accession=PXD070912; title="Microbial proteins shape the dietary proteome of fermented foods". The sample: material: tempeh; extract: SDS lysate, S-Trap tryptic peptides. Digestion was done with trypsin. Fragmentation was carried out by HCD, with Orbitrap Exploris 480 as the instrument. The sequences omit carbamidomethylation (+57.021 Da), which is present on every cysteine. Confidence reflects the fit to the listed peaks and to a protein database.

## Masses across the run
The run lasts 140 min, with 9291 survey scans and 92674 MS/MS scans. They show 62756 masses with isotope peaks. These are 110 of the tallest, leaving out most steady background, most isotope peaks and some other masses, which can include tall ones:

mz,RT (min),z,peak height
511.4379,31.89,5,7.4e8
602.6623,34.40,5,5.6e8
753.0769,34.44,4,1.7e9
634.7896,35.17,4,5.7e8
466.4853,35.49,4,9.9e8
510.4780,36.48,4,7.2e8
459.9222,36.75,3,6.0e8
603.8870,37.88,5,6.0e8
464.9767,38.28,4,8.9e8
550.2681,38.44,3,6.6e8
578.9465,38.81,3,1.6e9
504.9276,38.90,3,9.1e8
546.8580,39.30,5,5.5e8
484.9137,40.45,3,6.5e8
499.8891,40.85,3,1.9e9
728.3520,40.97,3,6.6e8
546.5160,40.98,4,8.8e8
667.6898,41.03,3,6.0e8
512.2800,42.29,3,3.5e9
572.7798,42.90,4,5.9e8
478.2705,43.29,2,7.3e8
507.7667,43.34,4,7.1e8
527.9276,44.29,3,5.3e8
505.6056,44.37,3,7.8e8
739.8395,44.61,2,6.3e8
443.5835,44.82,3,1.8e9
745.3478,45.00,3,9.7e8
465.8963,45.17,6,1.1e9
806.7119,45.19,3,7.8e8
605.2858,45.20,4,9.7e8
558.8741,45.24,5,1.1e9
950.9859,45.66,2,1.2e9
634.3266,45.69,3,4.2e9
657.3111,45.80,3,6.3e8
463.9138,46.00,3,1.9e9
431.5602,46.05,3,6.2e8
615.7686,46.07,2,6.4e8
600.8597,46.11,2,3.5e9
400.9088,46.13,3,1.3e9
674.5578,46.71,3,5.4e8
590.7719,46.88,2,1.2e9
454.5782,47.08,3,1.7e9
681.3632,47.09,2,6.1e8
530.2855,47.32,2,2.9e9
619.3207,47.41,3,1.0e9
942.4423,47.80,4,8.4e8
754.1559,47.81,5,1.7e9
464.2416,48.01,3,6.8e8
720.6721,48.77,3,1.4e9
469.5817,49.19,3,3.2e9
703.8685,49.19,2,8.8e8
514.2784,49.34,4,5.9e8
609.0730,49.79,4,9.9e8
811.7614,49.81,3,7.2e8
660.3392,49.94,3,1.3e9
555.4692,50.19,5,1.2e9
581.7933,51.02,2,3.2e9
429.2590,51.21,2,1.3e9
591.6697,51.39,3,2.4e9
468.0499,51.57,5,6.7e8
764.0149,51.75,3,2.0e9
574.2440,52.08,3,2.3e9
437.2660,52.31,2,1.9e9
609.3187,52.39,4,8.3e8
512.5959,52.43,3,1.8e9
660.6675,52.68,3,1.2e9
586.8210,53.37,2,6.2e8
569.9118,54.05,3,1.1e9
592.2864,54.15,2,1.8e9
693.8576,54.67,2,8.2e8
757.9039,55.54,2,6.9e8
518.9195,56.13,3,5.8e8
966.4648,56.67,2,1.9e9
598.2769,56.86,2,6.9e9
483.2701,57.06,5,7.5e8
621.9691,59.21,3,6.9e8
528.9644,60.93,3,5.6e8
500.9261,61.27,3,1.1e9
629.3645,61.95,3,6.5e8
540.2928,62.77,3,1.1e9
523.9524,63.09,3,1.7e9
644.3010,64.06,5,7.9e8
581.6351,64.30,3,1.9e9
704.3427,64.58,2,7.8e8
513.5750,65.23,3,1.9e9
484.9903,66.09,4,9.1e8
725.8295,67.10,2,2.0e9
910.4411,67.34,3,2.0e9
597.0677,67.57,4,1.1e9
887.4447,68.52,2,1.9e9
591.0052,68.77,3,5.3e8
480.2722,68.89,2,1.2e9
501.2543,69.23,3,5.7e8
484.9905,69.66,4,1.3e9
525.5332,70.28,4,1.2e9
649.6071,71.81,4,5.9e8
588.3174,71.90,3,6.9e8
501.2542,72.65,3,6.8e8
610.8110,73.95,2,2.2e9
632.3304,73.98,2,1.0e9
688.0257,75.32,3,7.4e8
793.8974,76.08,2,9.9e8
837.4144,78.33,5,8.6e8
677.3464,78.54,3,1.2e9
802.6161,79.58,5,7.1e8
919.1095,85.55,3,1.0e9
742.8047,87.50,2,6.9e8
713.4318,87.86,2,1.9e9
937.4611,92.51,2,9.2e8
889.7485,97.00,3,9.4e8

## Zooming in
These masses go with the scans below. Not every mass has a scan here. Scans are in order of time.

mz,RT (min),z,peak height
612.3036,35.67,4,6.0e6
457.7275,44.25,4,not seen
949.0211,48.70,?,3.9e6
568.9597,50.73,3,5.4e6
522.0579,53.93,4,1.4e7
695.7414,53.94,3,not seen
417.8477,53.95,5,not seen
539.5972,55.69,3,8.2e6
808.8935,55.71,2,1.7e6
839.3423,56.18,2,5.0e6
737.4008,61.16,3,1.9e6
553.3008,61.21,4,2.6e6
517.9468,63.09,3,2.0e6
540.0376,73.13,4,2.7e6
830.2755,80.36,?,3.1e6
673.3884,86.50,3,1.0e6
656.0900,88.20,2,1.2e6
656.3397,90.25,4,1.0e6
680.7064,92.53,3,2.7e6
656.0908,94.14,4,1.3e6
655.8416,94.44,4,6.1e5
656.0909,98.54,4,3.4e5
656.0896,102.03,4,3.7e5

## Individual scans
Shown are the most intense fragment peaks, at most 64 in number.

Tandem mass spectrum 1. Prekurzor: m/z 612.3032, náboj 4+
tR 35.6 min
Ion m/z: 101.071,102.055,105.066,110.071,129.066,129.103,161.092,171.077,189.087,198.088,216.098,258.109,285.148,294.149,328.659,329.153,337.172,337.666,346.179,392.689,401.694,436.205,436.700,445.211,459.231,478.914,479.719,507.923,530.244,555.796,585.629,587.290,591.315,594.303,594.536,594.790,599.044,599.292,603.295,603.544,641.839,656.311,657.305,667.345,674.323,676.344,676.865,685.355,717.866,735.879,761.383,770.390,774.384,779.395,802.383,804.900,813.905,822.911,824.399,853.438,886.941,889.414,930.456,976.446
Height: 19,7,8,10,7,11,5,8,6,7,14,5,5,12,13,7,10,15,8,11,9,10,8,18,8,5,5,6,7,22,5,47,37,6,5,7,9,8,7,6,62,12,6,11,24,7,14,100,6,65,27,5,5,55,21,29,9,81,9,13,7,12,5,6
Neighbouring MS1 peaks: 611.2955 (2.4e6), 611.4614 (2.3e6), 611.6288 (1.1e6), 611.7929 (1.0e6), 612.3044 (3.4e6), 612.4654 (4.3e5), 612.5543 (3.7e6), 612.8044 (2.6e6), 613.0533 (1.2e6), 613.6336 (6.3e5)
Fragment ions: 101.071: Q immonium, 129.066: int AG, 161.092: int ST-CO, 171.077: int ST-H2O, 189.087: int ST, 198.088: int SQ-H2O, 216.098: int SQ, 294.149: b6^2, 328.659: b7-H2O^2, 329.153: b7-NH3^2, 337.666: b7^2, 392.689: b8-H2O^2, 401.694: b8^2, 436.205: b9-H2O^2, 436.700: b9-NH3^2, 445.211: b9^2, 459.231: b5, 479.719: b10-H2O^2, 530.244: b11-H2O^2, 555.796: y11^2, 587.290: b6, 591.315: y12^2, 641.839: y13^2, 656.311: b7-H2O, 674.323: b7, 676.344: y14-H2O^2, 685.355: y14^2, 735.879: y15^2, 770.390: y16-H2O^2, 774.384: a8, 779.395: y16^2, 802.383: b8, 813.905: y17-H2O^2, 822.911: y17^2, 853.438: y9, 886.941: y18^2, 889.414: b9, 930.456: y19^2, 976.446: b10
Best match: ARGSSQSQSSTSTATRPGPAGMAPR
ID confidence: high, 90%
Could also be: none found

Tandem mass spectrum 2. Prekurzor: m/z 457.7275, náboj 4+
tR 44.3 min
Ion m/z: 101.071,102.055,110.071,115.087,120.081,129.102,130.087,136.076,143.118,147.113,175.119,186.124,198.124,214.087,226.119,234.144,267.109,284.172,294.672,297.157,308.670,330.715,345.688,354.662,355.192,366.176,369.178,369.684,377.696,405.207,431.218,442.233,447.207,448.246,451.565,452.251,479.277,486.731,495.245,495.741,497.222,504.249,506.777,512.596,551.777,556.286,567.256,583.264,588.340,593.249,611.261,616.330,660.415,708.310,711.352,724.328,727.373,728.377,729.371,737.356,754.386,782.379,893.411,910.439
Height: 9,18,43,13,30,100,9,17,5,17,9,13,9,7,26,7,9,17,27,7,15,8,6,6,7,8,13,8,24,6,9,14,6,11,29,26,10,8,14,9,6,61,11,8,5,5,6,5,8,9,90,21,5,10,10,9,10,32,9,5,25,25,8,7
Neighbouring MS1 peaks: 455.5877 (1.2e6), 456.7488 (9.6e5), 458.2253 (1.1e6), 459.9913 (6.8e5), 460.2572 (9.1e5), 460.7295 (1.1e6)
Fragment ions: 101.071: Q immonium, 102.055: a1, 110.071: H immonium, 129.102: y1-H2O, 130.087: y1-NH3, 147.113: y1, 267.109: b2, 284.172: y2, 297.157: int PQA, 354.662: b6^2, 366.176: b3, 447.207: y8-NH3^2, 495.245: y9-H2O^2, 495.741: y9-NH3^2, 497.222: b4, 504.249: y9^2, 583.264: a5, 593.249: b5-H2O, 611.261: b5, 708.310: b6, 782.379: y7, 893.411: y8-NH3, 910.439: y8
Best match: EHVMNPLPQATNPDHK
ID confidence: very high, 99%
Could also be: none found

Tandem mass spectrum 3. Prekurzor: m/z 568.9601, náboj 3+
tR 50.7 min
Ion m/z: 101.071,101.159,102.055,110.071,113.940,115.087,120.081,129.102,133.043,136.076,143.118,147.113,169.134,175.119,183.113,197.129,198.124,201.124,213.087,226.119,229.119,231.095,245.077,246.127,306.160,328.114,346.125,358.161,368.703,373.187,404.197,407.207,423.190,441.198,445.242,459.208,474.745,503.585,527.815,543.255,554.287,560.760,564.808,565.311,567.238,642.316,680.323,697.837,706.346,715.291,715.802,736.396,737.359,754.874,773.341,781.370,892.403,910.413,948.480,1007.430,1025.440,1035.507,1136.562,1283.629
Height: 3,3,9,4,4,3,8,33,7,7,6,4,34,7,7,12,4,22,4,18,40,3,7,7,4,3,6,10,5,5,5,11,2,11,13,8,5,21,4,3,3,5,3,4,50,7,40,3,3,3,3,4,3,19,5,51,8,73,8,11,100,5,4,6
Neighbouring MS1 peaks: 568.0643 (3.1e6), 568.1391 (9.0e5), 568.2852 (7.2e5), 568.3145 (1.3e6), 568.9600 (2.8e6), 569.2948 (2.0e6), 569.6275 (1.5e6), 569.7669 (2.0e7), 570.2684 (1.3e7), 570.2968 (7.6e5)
Fragment ions: 101.071: Q immonium, 120.081: F immonium, 129.102: y1-H2O, 136.076: Y immonium, 147.113: y1, 169.134: a2, 197.129: b2, 368.703: y6^2, 445.242: y4, 474.745: y8^2, 503.585: y13^3, 642.316: y11^2, 697.837: y12-NH3^2, 706.346: y12^2, 736.396: y6, 754.874: y13^2, 948.480: y8, 1035.507: y9, 1136.562: y10, 1283.629: y11
Best match: PVPQFTSPDYKPSNK
ID confidence: very high, 99%
Could also be: none found

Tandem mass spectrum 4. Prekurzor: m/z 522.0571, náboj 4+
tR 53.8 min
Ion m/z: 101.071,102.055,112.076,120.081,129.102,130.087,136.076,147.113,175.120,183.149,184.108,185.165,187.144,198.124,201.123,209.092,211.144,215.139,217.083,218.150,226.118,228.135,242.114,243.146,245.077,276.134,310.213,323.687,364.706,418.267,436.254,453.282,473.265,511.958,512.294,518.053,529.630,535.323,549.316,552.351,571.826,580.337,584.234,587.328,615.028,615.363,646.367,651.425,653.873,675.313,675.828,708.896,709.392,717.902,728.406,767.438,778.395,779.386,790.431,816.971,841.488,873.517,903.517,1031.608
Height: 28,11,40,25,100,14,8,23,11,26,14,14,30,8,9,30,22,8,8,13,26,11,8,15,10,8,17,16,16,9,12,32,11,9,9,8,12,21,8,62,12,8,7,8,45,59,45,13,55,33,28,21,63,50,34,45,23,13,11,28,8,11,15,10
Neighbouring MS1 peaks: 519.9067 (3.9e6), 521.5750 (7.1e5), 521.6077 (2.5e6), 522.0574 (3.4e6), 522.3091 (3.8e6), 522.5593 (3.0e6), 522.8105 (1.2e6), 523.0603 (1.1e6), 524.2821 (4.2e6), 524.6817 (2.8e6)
Fragment ions: 101.071: Q immonium, 102.055: E immonium, 120.081: F immonium, 129.102: y1-H2O, 130.087: y1-NH3, 147.113: y1, 183.149: int PL-CO, 201.123: y2-NH3, 211.144: int PL, 217.083: int ES, 218.150: y2, 226.118: b2-NH3, 228.135: int VQ, 243.146: b2, 276.134: int QF, 310.213: int PLV, 418.267: y4, 436.254: y11^3, 453.282: b4, 511.958: y13^3, 512.294: y13^3 13C, 535.323: b5-NH3, 552.351: b5, 571.826: y10-NH3^2, 580.337: y10^2, 615.028: y16^3, 615.363: y16^3 13C, 651.425: b6, 653.873: y11^2, 708.896: y12-H2O^2, 709.392: y12-NH3^2, 717.902: y12^2, 767.438: y13^2, 790.431: y7, 816.971: y14^2, 873.517: y15^2, 903.517: y8, 1031.608: y9
Best match: NKPLVVQFQKLDKESLAK
ID confidence: very high, 99%
Could also be: none found

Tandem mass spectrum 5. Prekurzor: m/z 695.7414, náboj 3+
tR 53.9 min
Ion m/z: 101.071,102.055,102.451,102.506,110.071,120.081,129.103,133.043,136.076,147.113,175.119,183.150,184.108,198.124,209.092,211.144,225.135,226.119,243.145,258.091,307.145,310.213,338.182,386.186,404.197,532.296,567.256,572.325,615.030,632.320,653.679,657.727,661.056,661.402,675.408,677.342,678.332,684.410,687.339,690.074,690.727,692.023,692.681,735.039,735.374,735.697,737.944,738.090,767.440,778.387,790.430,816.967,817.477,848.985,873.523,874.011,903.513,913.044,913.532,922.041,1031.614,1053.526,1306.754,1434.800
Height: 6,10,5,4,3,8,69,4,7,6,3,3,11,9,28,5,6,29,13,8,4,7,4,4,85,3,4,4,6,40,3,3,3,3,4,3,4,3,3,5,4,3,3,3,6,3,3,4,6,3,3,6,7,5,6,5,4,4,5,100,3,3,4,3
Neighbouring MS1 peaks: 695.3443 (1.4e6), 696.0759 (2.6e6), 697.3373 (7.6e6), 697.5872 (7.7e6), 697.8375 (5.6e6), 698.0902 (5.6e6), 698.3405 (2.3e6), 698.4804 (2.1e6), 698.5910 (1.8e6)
Same neutral mass as scan 4, at another charge and at about the same time. Recurring here: that scan's y1, y7, y8, y9, y13^2, y14^2, y15^2 and y16^3.
Fragment ions: 101.071: Q immonium, 102.055: E immonium, 120.081: F immonium, 129.103: y1-H2O, 147.113: y1, 225.135: b2-H2O, 226.119: b2-NH3, 243.145: b2, 310.213: int PLV, 404.197: int QFQ, 615.030: y16^3, 657.727: y17^3, 675.408: y6, 684.410: int PLVVQF, 690.074: precursor-NH3^3, 767.440: y13^2, 790.430: y7, 816.967: y14^2, 873.523: y15^2, 903.513: y8, 913.044: y16-H2O^2, 913.532: y16-NH3^2, 922.041: y16^2, 1031.614: y9, 1306.754: y11, 1434.800: y12
Best match: NKPLVVQFQKLDKESLAK
ID confidence: very high, 99%
Could also be: none found

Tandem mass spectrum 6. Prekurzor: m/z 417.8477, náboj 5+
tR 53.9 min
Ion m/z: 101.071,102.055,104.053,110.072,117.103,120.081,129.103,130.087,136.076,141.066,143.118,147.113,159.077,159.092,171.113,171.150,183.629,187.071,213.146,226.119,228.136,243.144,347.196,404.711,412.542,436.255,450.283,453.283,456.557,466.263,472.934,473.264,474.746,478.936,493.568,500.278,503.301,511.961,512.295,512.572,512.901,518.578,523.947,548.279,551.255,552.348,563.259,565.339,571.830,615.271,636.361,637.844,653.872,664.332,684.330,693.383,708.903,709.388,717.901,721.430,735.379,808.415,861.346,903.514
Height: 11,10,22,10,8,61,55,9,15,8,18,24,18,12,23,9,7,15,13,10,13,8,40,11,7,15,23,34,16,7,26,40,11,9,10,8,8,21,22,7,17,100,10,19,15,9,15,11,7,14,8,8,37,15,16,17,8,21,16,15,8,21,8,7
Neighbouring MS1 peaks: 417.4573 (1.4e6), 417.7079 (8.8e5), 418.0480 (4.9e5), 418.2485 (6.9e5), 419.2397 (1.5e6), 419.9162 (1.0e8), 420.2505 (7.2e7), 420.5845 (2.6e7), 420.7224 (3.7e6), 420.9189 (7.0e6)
The same neutral mass as scan 5, in a different charge state and at about the same time. Shared peaks include scan 5's b2, y1 and y8.
Fragment ions: 101.071: Q immonium, 102.055: E immonium, 120.081: F immonium, 129.103: y1-H2O, 130.087: y1-NH3, 147.113: y1, 226.119: b2-NH3, 243.144: b2, 436.255: y11^3, 453.283: b4, 478.936: y12^3, 511.961: y13^3, 512.295: y13^3 13C, 552.348: b5, 571.830: y10-NH3^2, 653.872: y11^2, 708.903: y12-H2O^2, 709.388: y12-NH3^2, 717.901: y12^2, 903.514: y8
Best match: NKPLVVQFQKLDKESLAK
ID confidence: high, 90%
Could also be: none found

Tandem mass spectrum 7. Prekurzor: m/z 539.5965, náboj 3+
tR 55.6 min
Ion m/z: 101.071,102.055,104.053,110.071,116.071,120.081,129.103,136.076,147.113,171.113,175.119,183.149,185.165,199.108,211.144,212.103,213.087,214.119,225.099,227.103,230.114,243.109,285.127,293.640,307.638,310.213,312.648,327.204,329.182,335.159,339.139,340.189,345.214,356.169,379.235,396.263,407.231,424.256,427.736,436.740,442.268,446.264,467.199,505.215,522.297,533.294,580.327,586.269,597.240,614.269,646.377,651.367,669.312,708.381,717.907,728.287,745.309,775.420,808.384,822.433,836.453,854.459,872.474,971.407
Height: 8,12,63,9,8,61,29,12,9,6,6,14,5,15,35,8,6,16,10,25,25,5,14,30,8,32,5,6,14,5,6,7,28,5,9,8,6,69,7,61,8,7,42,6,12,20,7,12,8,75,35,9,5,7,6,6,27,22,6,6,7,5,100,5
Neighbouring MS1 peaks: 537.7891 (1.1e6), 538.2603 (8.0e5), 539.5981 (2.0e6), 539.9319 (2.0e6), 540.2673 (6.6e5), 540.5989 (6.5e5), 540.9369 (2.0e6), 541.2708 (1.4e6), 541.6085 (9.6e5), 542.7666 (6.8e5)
Fragment ions: 101.071: Q immonium, 102.055: E immonium, 104.053: M immonium, 110.071: H immonium, 116.071: y2-NH3^2, 120.081: F immonium, 129.103: y1-H2O, 147.113: y1, 171.113: int TP-CO, 199.108: int TP, 225.099: b2, 227.103: int PE, 243.109: int NQ, 307.638: b5^2, 327.204: y3-H2O, 339.139: b3, 340.189: int PEL, 345.214: y3, 427.736: y8-H2O^2, 436.740: y8^2, 446.264: y4, 467.199: b4, 505.215: int FMPE, 533.294: y5, 586.269: b10^2, 597.240: b5-NH3, 614.269: b5, 646.377: y6, 728.287: b6-NH3, 745.309: b6, 775.420: y7, 854.459: y8-H2O, 872.474: y8, 971.407: b8
Best match: SHNQFMPELSTPTK
ID confidence: very high, 99%
Could also be: none found

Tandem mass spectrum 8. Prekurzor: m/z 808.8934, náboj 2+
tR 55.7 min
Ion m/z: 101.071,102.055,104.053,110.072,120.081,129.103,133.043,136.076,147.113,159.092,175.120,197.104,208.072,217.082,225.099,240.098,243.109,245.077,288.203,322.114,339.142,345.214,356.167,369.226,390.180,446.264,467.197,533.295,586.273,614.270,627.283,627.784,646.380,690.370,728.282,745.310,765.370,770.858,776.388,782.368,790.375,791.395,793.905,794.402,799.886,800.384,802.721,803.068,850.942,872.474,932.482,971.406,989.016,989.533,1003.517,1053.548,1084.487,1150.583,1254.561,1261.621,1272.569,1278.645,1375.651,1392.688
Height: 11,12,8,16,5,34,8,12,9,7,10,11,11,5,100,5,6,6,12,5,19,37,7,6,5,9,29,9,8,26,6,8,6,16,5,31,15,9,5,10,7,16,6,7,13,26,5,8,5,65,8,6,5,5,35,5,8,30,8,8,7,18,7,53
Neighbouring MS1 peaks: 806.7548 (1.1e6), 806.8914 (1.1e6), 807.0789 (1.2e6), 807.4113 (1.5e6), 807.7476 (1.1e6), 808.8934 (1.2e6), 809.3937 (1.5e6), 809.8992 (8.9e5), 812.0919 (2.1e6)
Same neutral mass as scan 7, in a different charge state and at about the same time. Recurring here: scan 7's b6, b8, y1, y3, y4, y5, y6 and y8.
Fragment ions: 101.071: Q immonium, 102.055: E immonium, 104.053: M immonium, 110.072: H immonium, 120.081: F immonium, 129.103: y1-H2O, 147.113: y1, 197.104: a2, 225.099: b2, 243.109: int NQ, 322.114: b3-NH3, 339.142: b3, 345.214: y3, 390.180: int NQF, 446.264: y4, 467.197: b4, 533.295: y5, 586.273: a5, 614.270: b5, 627.784: b11-H2O^2, 646.380: y6, 728.282: b6-NH3, 745.310: b6, 765.370: y13^2, 799.886: precursor-H2O^2, 800.384: precursor-NH3^2, 872.474: y8, 971.406: b8, 1003.517: y9, 1084.487: b9, 1150.583: y10, 1254.561: b11-H2O, 1261.621: y11-NH3, 1272.569: b11, 1278.645: y11, 1375.651: y12-NH3, 1392.688: y12
Best match: SHNQFMPELSTPTK
ID confidence: very high, 99%
Could also be: none found

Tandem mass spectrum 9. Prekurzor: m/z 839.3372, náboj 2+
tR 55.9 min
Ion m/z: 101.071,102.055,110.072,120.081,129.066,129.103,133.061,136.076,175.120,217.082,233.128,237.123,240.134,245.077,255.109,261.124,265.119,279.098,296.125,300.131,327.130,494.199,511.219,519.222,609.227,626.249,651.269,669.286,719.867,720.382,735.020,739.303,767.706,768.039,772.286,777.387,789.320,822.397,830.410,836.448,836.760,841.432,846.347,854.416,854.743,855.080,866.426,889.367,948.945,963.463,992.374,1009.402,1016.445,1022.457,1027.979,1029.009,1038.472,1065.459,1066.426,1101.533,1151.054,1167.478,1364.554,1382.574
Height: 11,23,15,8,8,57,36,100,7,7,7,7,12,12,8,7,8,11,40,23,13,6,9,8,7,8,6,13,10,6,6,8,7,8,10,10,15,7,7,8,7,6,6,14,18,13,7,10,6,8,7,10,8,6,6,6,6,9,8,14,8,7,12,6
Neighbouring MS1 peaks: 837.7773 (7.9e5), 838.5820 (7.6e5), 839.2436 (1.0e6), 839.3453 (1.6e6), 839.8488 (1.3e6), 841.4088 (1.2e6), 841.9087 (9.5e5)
Fragment ions: 101.071: a2, 129.066: b2, 133.061: y1, 136.076: Y immonium, 237.123: int TY-CO, 265.119: int TY, 279.098: y2-NH3, 296.125: y2, 300.131: b4, 327.130: int PND, 494.199: b6-NH3, 609.227: b7-NH3, 626.249: b7, 651.269: y7-H2O, 669.286: y7, 772.286: b8-NH3, 789.320: b8, 846.347: b9, 889.367: y9, 992.374: b10-NH3, 1009.402: b10, 1066.426: b11, 1167.478: b12, 1364.554: b15-H2O, 1382.574: b15
Best match: AGGNPNDYGYGTGGTYN
ID confidence: high, 90%
Could also be: none found

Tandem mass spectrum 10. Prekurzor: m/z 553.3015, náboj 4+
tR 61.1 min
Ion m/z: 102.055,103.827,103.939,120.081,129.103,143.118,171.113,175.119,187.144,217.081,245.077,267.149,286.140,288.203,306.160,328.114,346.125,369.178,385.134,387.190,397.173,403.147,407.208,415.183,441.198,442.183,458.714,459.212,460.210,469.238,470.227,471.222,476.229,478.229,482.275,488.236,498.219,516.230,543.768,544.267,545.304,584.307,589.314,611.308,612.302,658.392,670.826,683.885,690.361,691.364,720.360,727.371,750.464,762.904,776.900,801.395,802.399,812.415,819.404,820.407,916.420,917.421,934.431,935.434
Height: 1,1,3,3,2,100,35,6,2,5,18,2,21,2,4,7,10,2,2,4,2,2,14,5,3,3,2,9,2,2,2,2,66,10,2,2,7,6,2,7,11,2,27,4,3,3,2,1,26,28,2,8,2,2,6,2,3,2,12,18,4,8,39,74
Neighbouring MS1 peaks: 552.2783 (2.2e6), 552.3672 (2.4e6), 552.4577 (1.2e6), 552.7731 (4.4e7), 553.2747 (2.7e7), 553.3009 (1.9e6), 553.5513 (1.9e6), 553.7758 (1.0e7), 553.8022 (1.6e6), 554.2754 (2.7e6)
Fragment ions: 102.055: E immonium, 175.119: y1, 288.203: y2, 545.304: y5, 658.392: y6, 727.371: b14^2, 776.900: b15^2
Best match: LPADKAVTREDAEGVIGAELR
ID confidence: high, 90%
Could also be: none found

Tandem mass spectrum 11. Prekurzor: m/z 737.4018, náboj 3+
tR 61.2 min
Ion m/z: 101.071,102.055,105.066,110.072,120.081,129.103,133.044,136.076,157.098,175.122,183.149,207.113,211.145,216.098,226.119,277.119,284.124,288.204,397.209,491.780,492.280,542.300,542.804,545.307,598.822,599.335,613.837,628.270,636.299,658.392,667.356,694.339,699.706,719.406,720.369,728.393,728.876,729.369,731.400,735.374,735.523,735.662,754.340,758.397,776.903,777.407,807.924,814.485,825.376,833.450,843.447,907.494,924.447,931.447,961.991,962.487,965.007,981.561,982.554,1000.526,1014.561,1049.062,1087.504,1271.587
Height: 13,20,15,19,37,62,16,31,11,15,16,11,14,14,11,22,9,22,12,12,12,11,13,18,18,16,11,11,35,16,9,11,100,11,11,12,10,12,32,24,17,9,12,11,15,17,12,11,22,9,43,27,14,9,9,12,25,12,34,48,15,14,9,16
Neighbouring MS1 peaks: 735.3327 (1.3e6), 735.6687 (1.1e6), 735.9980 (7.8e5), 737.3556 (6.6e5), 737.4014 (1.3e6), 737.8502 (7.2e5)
The same neutral mass as scan 10, in a different charge state and at about the same time. Recurring here: scan 10's b15^2, y1, y2, y5 and y6.
Fragment ions: 102.055: E immonium, 175.122: y1, 183.149: a2, 211.145: b2, 284.124: int PAD, 288.204: y2, 397.209: b4, 545.307: y5, 598.822: b11^2, 658.392: y6, 667.356: y19^3, 699.706: y20^3, 731.400: precursor-H2O^3, 758.397: y14^2, 776.903: b15^2, 777.407: b15^2 13C, 807.924: y15^2, 814.485: y8, 833.450: b16^2, 843.447: y16^2, 907.494: y17^2, 961.991: b19^2, 962.487: b19^2 13C, 965.007: y18^2, 1000.526: y19^2, 1014.561: y10, 1049.062: y20^2
Best match: LPADKAVTREDAEGVIGAELR
ID confidence: very high, 99%
Could also be: none found

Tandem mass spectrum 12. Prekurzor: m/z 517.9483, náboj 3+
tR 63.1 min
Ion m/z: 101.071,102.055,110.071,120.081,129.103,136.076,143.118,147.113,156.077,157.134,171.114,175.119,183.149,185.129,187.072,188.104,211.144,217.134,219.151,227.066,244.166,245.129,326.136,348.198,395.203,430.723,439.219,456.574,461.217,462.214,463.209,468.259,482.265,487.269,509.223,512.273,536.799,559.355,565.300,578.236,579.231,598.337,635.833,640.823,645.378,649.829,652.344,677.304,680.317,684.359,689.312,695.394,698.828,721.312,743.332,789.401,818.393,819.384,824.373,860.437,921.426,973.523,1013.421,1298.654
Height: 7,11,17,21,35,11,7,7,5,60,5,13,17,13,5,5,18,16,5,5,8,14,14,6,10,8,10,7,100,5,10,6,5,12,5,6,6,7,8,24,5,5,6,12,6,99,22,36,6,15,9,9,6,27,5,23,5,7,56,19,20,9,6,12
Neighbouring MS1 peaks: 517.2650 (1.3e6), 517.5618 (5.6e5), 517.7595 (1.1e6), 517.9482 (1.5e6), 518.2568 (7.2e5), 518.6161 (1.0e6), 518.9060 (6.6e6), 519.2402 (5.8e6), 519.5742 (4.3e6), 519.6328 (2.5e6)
Fragment ions: 102.055: E immonium, 110.071: H immonium, 136.076: Y immonium, 157.134: a2, 175.119: y1, 185.129: b2, 395.203: y6^2, 430.723: y7^2, 456.574: y12^3, 487.269: y8^2, 512.273: precursor-NH3^3, 536.799: y9^2, 635.833: y11^2, 652.344: y5, 684.359: y12^2, 789.401: y6, 860.437: y7, 973.523: y8
Best match: AIPS[Dehydrated]EVLAHSYNLR
ID confidence: low, 60%
Could also be: AIPSE[Dehydrated]VLAHSYNLR [very low, 30%]
The doubt is over which residue is modified.

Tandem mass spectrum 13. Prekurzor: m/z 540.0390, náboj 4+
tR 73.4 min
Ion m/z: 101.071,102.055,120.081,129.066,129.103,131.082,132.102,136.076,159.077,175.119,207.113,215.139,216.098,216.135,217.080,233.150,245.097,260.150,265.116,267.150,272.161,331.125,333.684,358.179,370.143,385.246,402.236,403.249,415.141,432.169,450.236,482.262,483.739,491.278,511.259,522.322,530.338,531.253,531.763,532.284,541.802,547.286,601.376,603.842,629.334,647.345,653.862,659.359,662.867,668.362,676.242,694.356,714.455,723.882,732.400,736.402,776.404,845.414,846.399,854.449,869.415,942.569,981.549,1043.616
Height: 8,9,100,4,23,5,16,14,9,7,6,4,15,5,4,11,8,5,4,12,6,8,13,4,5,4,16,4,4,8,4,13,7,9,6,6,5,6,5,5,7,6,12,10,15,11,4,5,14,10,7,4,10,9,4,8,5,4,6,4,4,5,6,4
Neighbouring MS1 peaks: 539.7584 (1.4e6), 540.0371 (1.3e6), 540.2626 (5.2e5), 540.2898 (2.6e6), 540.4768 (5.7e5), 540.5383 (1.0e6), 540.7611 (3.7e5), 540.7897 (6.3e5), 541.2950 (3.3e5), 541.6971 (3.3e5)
Fragment ions: 101.071: Q immonium, 102.055: E immonium, 120.081: F immonium, 129.103: y1-H2O, 136.076: Y immonium, 207.113: a2, 402.236: y4, 450.236: b4, 530.338: y5, 547.286: b5, 601.376: y6, 603.842: y11^2, 659.359: y12-H2O^2, 668.362: y12^2, 694.356: b6, 714.455: y7, 723.882: y13-NH3^2, 732.400: y13^2, 854.449: y15^2, 942.569: y9, 1043.616: y10
Best match: FSKSPFQEYTDLLAKPTGK
ID confidence: very high, 99%
Could also be: none found

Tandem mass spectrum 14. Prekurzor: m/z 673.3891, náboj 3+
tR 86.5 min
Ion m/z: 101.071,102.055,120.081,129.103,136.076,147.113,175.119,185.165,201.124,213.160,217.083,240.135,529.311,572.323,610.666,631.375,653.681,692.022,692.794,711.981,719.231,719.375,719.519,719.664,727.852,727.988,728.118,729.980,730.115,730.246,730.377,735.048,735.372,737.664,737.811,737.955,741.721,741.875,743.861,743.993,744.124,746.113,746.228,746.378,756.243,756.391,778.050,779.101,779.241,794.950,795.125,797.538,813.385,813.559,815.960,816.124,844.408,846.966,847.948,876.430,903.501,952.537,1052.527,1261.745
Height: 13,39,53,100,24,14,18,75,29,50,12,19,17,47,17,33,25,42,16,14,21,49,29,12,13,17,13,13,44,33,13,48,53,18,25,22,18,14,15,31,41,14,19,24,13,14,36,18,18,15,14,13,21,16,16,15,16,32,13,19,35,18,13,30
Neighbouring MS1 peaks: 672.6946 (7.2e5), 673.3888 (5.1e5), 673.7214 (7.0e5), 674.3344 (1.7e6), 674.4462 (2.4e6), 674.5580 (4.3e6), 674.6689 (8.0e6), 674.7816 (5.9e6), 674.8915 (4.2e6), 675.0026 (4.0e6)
Fragment ions: 101.071: Q immonium, 102.055: E immonium, 120.081: F immonium, 175.119: y1, 185.165: a2, 213.160: b2, 631.375: y10^2, 846.966: y14^2, 903.501: y15^2, 952.537: y7, 1261.745: y10
Best match: LVLSENTPLVVQFQKFR
ID confidence: high, 90%
Could also be: none found

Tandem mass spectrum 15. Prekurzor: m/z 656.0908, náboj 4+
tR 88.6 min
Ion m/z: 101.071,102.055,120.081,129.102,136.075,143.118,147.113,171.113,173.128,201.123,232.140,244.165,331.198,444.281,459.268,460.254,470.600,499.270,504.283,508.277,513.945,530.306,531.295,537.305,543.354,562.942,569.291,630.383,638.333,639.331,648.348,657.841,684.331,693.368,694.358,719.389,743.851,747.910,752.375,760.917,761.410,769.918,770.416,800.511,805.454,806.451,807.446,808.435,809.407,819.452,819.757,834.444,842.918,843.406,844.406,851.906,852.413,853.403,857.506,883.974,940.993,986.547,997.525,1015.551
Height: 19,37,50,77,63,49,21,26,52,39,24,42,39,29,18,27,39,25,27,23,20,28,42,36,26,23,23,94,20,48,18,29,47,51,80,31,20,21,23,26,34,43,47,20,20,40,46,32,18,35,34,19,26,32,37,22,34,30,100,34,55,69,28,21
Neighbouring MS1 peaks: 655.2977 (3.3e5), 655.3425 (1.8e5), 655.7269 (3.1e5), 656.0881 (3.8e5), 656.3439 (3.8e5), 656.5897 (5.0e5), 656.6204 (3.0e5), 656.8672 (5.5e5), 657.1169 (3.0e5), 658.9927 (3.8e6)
Fragment ions: 120.081: F immonium, 136.075: Y immonium, 232.140: y2, 460.254: y4, 504.283: y9^2, 531.295: y5, 694.358: y6, 770.416: b7-H2O, 807.446: y7, 842.918: b15-NH3^2, 1015.551: y18^2
Best match: KNAMFVPHYNLNANSIIYALN[Deamidated]GR
ID confidence: moderate, 80%
Could also be: none found

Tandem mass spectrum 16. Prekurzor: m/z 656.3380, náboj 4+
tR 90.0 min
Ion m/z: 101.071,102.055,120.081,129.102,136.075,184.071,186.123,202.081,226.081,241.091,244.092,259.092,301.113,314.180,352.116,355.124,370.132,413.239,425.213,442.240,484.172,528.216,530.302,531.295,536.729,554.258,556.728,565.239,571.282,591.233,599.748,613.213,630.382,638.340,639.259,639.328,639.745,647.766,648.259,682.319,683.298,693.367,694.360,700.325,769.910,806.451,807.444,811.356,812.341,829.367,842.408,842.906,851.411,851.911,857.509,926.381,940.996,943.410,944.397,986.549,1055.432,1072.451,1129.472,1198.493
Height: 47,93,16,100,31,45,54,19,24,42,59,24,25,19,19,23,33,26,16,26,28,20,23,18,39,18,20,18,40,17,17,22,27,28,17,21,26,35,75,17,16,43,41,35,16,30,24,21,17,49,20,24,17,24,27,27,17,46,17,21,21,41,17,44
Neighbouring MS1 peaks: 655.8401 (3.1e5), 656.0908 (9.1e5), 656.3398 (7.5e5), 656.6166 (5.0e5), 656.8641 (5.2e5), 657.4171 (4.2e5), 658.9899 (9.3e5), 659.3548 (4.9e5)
Fragment ions: 120.081: F immonium, 136.075: Y immonium, 314.180: b3, 531.295: y5, 694.360: y6, 807.444: y7, 842.408: b15-H2O^2, 842.906: b15-NH3^2, 851.411: b15^2, 851.911: b15^2 13C
Best match: KNAMFVPHYNLNANSIIYALN[Deamidated]GR picked at isotope +1
ID confidence: very low, 20%
Could also be: KNAMFVPHYNLN[Deamidated]ANSIIYALN[Deamidated]GR [very low, 10%]; KNAMFVPHYN[Deamidated]LNANSIIYALN[Deamidated]GR [very low, 10%]; KNAMFVPHYNLNAN[Deamidated]SIIYALN[Deamidated]GR [very low, 10%]

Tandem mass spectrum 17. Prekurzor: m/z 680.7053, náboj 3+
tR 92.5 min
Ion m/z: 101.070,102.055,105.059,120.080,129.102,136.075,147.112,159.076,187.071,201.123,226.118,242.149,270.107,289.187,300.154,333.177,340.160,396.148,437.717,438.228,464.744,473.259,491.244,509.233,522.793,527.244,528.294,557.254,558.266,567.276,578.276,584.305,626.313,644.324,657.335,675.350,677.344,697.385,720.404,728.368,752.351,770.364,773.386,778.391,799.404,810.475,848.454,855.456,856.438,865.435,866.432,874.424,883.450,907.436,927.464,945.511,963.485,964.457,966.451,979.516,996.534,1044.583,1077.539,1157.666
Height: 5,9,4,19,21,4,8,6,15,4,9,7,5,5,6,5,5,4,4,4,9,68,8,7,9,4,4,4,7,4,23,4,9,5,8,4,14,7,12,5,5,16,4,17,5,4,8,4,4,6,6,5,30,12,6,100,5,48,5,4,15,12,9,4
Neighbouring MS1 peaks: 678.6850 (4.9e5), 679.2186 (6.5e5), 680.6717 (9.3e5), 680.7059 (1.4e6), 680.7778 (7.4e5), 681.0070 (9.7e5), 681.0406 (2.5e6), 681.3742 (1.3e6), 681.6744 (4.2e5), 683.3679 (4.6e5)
Fragment ions: 101.070: Q immonium, 102.055: E immonium, 120.080: F immonium, 129.102: y1-H2O, 147.112: y1, 159.076: a2, 187.071: b2, 201.123: y2-NH3, 226.118: int PQ, 242.149: int LQ, 289.187: y3, 300.154: b3, 340.160: int PQN, 464.744: y9-NH3^2, 473.259: y9^2, 522.793: y10^2, 557.254: b5, 558.266: int PQNFA, 657.335: int PQNFAV, 720.404: y7, 752.351: b8-H2O, 770.364: b8, 848.454: y8, 855.456: a9, 865.435: b9-H2O, 866.432: b9-H2O 13C, 883.450: b9, 945.511: y9, 996.534: b10, 1044.583: y10, 1157.666: y11
Best match: GELQEGGVLIVPQNFAVAAK
ID confidence: very high, 99%
Could also be: none found

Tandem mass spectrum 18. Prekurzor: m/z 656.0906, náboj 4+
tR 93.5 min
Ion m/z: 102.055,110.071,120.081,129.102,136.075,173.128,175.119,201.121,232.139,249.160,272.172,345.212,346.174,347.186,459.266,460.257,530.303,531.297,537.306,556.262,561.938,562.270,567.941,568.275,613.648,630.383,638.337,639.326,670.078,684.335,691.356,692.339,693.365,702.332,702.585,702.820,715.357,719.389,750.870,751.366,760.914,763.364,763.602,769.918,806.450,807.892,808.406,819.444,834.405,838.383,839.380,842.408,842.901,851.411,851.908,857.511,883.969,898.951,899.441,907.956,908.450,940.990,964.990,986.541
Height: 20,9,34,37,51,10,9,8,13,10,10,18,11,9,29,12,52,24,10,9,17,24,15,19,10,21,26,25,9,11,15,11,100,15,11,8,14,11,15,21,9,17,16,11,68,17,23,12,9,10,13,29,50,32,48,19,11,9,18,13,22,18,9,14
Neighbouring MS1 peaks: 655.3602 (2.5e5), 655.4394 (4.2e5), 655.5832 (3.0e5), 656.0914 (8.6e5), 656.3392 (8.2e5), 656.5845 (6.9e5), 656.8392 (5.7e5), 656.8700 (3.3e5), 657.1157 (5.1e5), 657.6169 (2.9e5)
Fragment ions: 110.071: H immonium, 120.081: F immonium, 136.075: Y immonium, 173.128: int SI-CO, 175.119: y1, 201.121: int SI, 232.139: y2, 347.186: y6^2, 459.266: y4, 530.303: y5, 567.941: b15^3, 568.275: b15^3 13C, 691.356: b6, 693.365: y6, 715.357: b12^2, 750.870: b13^2, 751.366: b13^2 13C, 806.450: y7, 807.892: b14^2, 842.408: b15-H2O^2, 842.901: b15-NH3^2, 851.411: b15^2, 851.908: b15^2 13C, 898.951: b16-H2O^2, 899.441: b16-NH3^2, 907.956: b16^2, 908.450: b8-NH3
Best match: KNAMFVPHYNLNANSIIYALNGR picked at isotope +1
ID confidence: moderate, 70%
Could also be: KNAMFVPHYNLNAN[Deamidated]SIIYALNGR [very low, 10%]
Either deamidation, or the instrument picked a heavier isotope.

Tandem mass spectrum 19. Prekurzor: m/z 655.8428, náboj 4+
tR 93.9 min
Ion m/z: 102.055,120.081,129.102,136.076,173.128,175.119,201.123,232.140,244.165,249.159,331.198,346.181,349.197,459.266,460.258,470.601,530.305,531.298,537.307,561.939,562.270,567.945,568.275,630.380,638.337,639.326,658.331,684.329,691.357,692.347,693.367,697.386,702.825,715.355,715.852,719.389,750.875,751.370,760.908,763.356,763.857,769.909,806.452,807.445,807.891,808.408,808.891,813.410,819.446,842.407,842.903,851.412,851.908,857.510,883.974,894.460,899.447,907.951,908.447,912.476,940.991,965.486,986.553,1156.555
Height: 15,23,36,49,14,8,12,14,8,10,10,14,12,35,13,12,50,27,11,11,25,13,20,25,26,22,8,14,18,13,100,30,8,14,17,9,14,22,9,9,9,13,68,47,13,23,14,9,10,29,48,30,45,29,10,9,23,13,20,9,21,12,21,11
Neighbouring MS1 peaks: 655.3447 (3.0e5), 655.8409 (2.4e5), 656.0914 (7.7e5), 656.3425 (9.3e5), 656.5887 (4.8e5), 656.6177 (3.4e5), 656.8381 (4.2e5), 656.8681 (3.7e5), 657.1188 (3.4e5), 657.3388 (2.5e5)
Fragment ions: 120.081: F immonium, 136.076: Y immonium, 173.128: int SI-CO, 175.119: y1, 201.123: int SI, 232.140: y2, 346.181: y3, 459.266: y4, 530.305: y5, 567.945: b15^3, 568.275: b15^3 13C, 658.331: b11^2, 691.357: b6, 693.367: y6, 715.355: b12^2, 715.852: b12^2 13C, 750.875: b13^2, 751.370: b13^2 13C, 806.452: y7, 807.891: b14^2, 842.407: b15-H2O^2, 842.903: b15-NH3^2, 851.412: b15^2, 851.908: b15^2 13C, 899.447: b16-NH3^2, 907.951: b16^2, 908.447: b8-NH3, 965.486: y17^2
Best match: KNAMFVPHYNLNANSIIYALNGR
ID confidence: very high, 99%
Could also be: none found
Likely also present: LRSPDDERKQIVTVEGGLSVISPK (4+, m/z 656.62): 244.165: y2, 331.198: y3, 630.380: y6, 684.329: b6, 857.510: y9, 986.553: y10

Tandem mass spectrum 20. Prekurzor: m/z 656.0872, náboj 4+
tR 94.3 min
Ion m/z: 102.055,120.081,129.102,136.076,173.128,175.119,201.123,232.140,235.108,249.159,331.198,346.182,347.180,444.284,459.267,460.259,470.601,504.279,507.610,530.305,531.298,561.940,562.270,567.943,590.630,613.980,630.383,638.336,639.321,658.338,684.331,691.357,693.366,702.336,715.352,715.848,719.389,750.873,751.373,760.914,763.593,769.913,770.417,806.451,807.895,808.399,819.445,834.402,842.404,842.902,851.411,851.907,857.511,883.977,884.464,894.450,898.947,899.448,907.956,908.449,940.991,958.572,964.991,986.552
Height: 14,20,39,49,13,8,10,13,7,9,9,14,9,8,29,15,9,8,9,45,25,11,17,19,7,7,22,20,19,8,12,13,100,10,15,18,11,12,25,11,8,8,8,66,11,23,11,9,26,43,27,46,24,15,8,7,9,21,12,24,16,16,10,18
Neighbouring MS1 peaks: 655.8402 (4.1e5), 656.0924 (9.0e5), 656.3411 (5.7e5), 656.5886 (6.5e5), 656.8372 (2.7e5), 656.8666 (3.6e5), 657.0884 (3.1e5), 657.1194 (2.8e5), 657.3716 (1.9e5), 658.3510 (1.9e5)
Fragment ions: 120.081: F immonium, 136.076: Y immonium, 173.128: int SI-CO, 175.119: y1, 201.123: int SI, 232.140: y2, 235.108: int YA, 346.182: y3, 459.267: y4, 530.305: y5, 658.338: b11^2, 691.357: b6, 693.366: y6, 715.848: b12^2, 751.373: b13^2, 806.451: y7, 808.399: b14^2, 842.902: b15-H2O^2, 851.907: b15^2, 899.448: b16-H2O^2, 908.449: b16^2, 964.991: b17^2
Best match: KNAMFVPHYNLN[Deamidated]ANSIIYALNGR
ID confidence: very low, 35%
Could also be: KNAMFVPHYNLNAN[Deamidated]SIIYALNGR [very low, 35%]; KNAMFVPHYN[Deamidated]LNANSIIYALNGR [very low, 10%]; KNAMFVPHYNLNANSIIYALNGR picked at isotope +1 [very low, 5%]

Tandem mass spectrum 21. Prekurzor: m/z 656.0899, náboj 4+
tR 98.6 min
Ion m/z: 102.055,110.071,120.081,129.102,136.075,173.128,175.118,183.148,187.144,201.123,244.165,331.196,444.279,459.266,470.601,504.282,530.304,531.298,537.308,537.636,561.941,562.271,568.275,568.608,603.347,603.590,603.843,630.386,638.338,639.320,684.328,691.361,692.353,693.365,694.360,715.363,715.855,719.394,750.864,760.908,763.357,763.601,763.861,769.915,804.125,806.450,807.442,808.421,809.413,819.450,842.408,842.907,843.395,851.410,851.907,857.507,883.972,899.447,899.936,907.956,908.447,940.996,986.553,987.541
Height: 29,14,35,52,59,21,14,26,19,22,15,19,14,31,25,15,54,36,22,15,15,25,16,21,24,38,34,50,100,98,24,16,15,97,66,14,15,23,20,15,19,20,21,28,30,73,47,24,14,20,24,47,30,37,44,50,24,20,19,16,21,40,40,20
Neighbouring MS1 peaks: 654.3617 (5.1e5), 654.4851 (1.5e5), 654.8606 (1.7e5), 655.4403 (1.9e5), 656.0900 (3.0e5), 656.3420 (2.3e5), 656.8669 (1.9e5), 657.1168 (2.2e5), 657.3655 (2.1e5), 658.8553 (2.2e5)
Fragment ions: 110.071: H immonium, 120.081: F immonium, 136.075: Y immonium, 175.118: y1, 459.266: y4, 530.304: y5, 691.361: b6, 693.365: y6, 806.450: y7, 842.408: b15-H2O^2, 842.907: b15-H2O^2 13C, 851.410: b15^2, 851.907: b15^2 13C, 899.447: b16-NH3^2, 907.956: b16^2, 908.447: b8-NH3
Best match: KNAMFVPHYNLNANSIIYALNGR picked at isotope +1
ID confidence: very low, 30%
Could also be: KNAMFVPHYNLNAN[Deamidated]SIIYALNGR [very low, 25%]; KNAMFVPHYN[Deamidated]LNANSIIYALNGR [very low, 10%]; KNAMFVPHYNLN[Deamidated]ANSIIYALNGR [very low, 10%]

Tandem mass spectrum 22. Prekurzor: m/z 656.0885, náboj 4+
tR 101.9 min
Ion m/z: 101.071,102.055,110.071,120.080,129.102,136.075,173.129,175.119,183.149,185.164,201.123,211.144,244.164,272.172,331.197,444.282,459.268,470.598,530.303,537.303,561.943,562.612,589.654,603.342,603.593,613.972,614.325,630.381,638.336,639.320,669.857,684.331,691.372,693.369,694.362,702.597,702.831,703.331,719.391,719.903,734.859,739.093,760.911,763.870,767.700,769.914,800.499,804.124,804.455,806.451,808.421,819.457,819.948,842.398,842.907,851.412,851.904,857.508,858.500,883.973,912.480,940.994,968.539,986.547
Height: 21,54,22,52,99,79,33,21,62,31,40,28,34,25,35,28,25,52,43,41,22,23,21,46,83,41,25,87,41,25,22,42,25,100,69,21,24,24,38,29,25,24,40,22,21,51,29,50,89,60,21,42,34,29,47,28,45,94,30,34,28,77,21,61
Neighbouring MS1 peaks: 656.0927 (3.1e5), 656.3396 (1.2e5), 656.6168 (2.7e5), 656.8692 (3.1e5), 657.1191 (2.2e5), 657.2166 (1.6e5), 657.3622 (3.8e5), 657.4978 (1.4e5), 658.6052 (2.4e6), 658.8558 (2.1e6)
Fragment ions: 110.071: H immonium, 120.080: F immonium, 136.075: Y immonium, 175.119: y1, 459.268: y4, 530.303: y5, 693.369: y6, 806.451: y7, 842.907: b15-H2O^2, 851.904: b15^2
Best match: KNAMFVPHYNLN[Deamidated]ANSIIYALNGR
ID confidence: very low, 30%
Could also be: KNAMFVPHYN[Deamidated]LNANSIIYALNGR [very low, 25%]; KNAMFVPHYNLNAN[Deamidated]SIIYALNGR [very low, 15%]; KN[Deamidated]AMFVPHYNLNANSIIYALNGR [very low, 5%]
The doubt is over which residue is modified.

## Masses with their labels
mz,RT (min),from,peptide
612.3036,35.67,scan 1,ARGSSQSQSSTSTATRPGPAGMAPR
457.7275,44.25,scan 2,EHVMNPLPQATNPDHK
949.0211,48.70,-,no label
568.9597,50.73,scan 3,PVPQFTSPDYKPSNK
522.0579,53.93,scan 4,NKPLVVQFQKLDKESLAK
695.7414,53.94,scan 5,NKPLVVQFQKLDKESLAK
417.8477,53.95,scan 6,NKPLVVQFQKLDKESLAK
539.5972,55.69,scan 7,SHNQFMPELSTPTK
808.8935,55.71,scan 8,SHNQFMPELSTPTK
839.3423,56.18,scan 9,AGGNPNDYGYGTGGTYN
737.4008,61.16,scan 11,LPADKAVTREDAEGVIGAELR
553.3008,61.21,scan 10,LPADKAVTREDAEGVIGAELR
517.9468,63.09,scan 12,AIPS[Dehydrated]EVLAHSYNLR (site uncertain)
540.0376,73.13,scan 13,FSKSPFQEYTDLLAKPTGK
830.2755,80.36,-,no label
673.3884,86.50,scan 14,LVLSENTPLVVQFQKFR
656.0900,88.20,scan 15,KNAMFVPHYNLNANSIIYALN[Deamidated]GR (uncertain)
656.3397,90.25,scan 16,KNAMFVPHYNLNANSIIYALN[Deamidated]GR picked at isotope +1 (only a guess)
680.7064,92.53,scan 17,GELQEGGVLIVPQNFAVAAK
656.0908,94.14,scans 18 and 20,KNAMFVPHYNLNANSIIYALNGR picked at isotope +1 (uncertain)
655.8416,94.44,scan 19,KNAMFVPHYNLNANSIIYALNGR
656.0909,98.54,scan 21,KNAMFVPHYNLNANSIIYALNGR picked at isotope +1 (only a guess)
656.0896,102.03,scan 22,KNAMFVPHYNLN[Deamidated]ANSIIYALNGR (only a guess)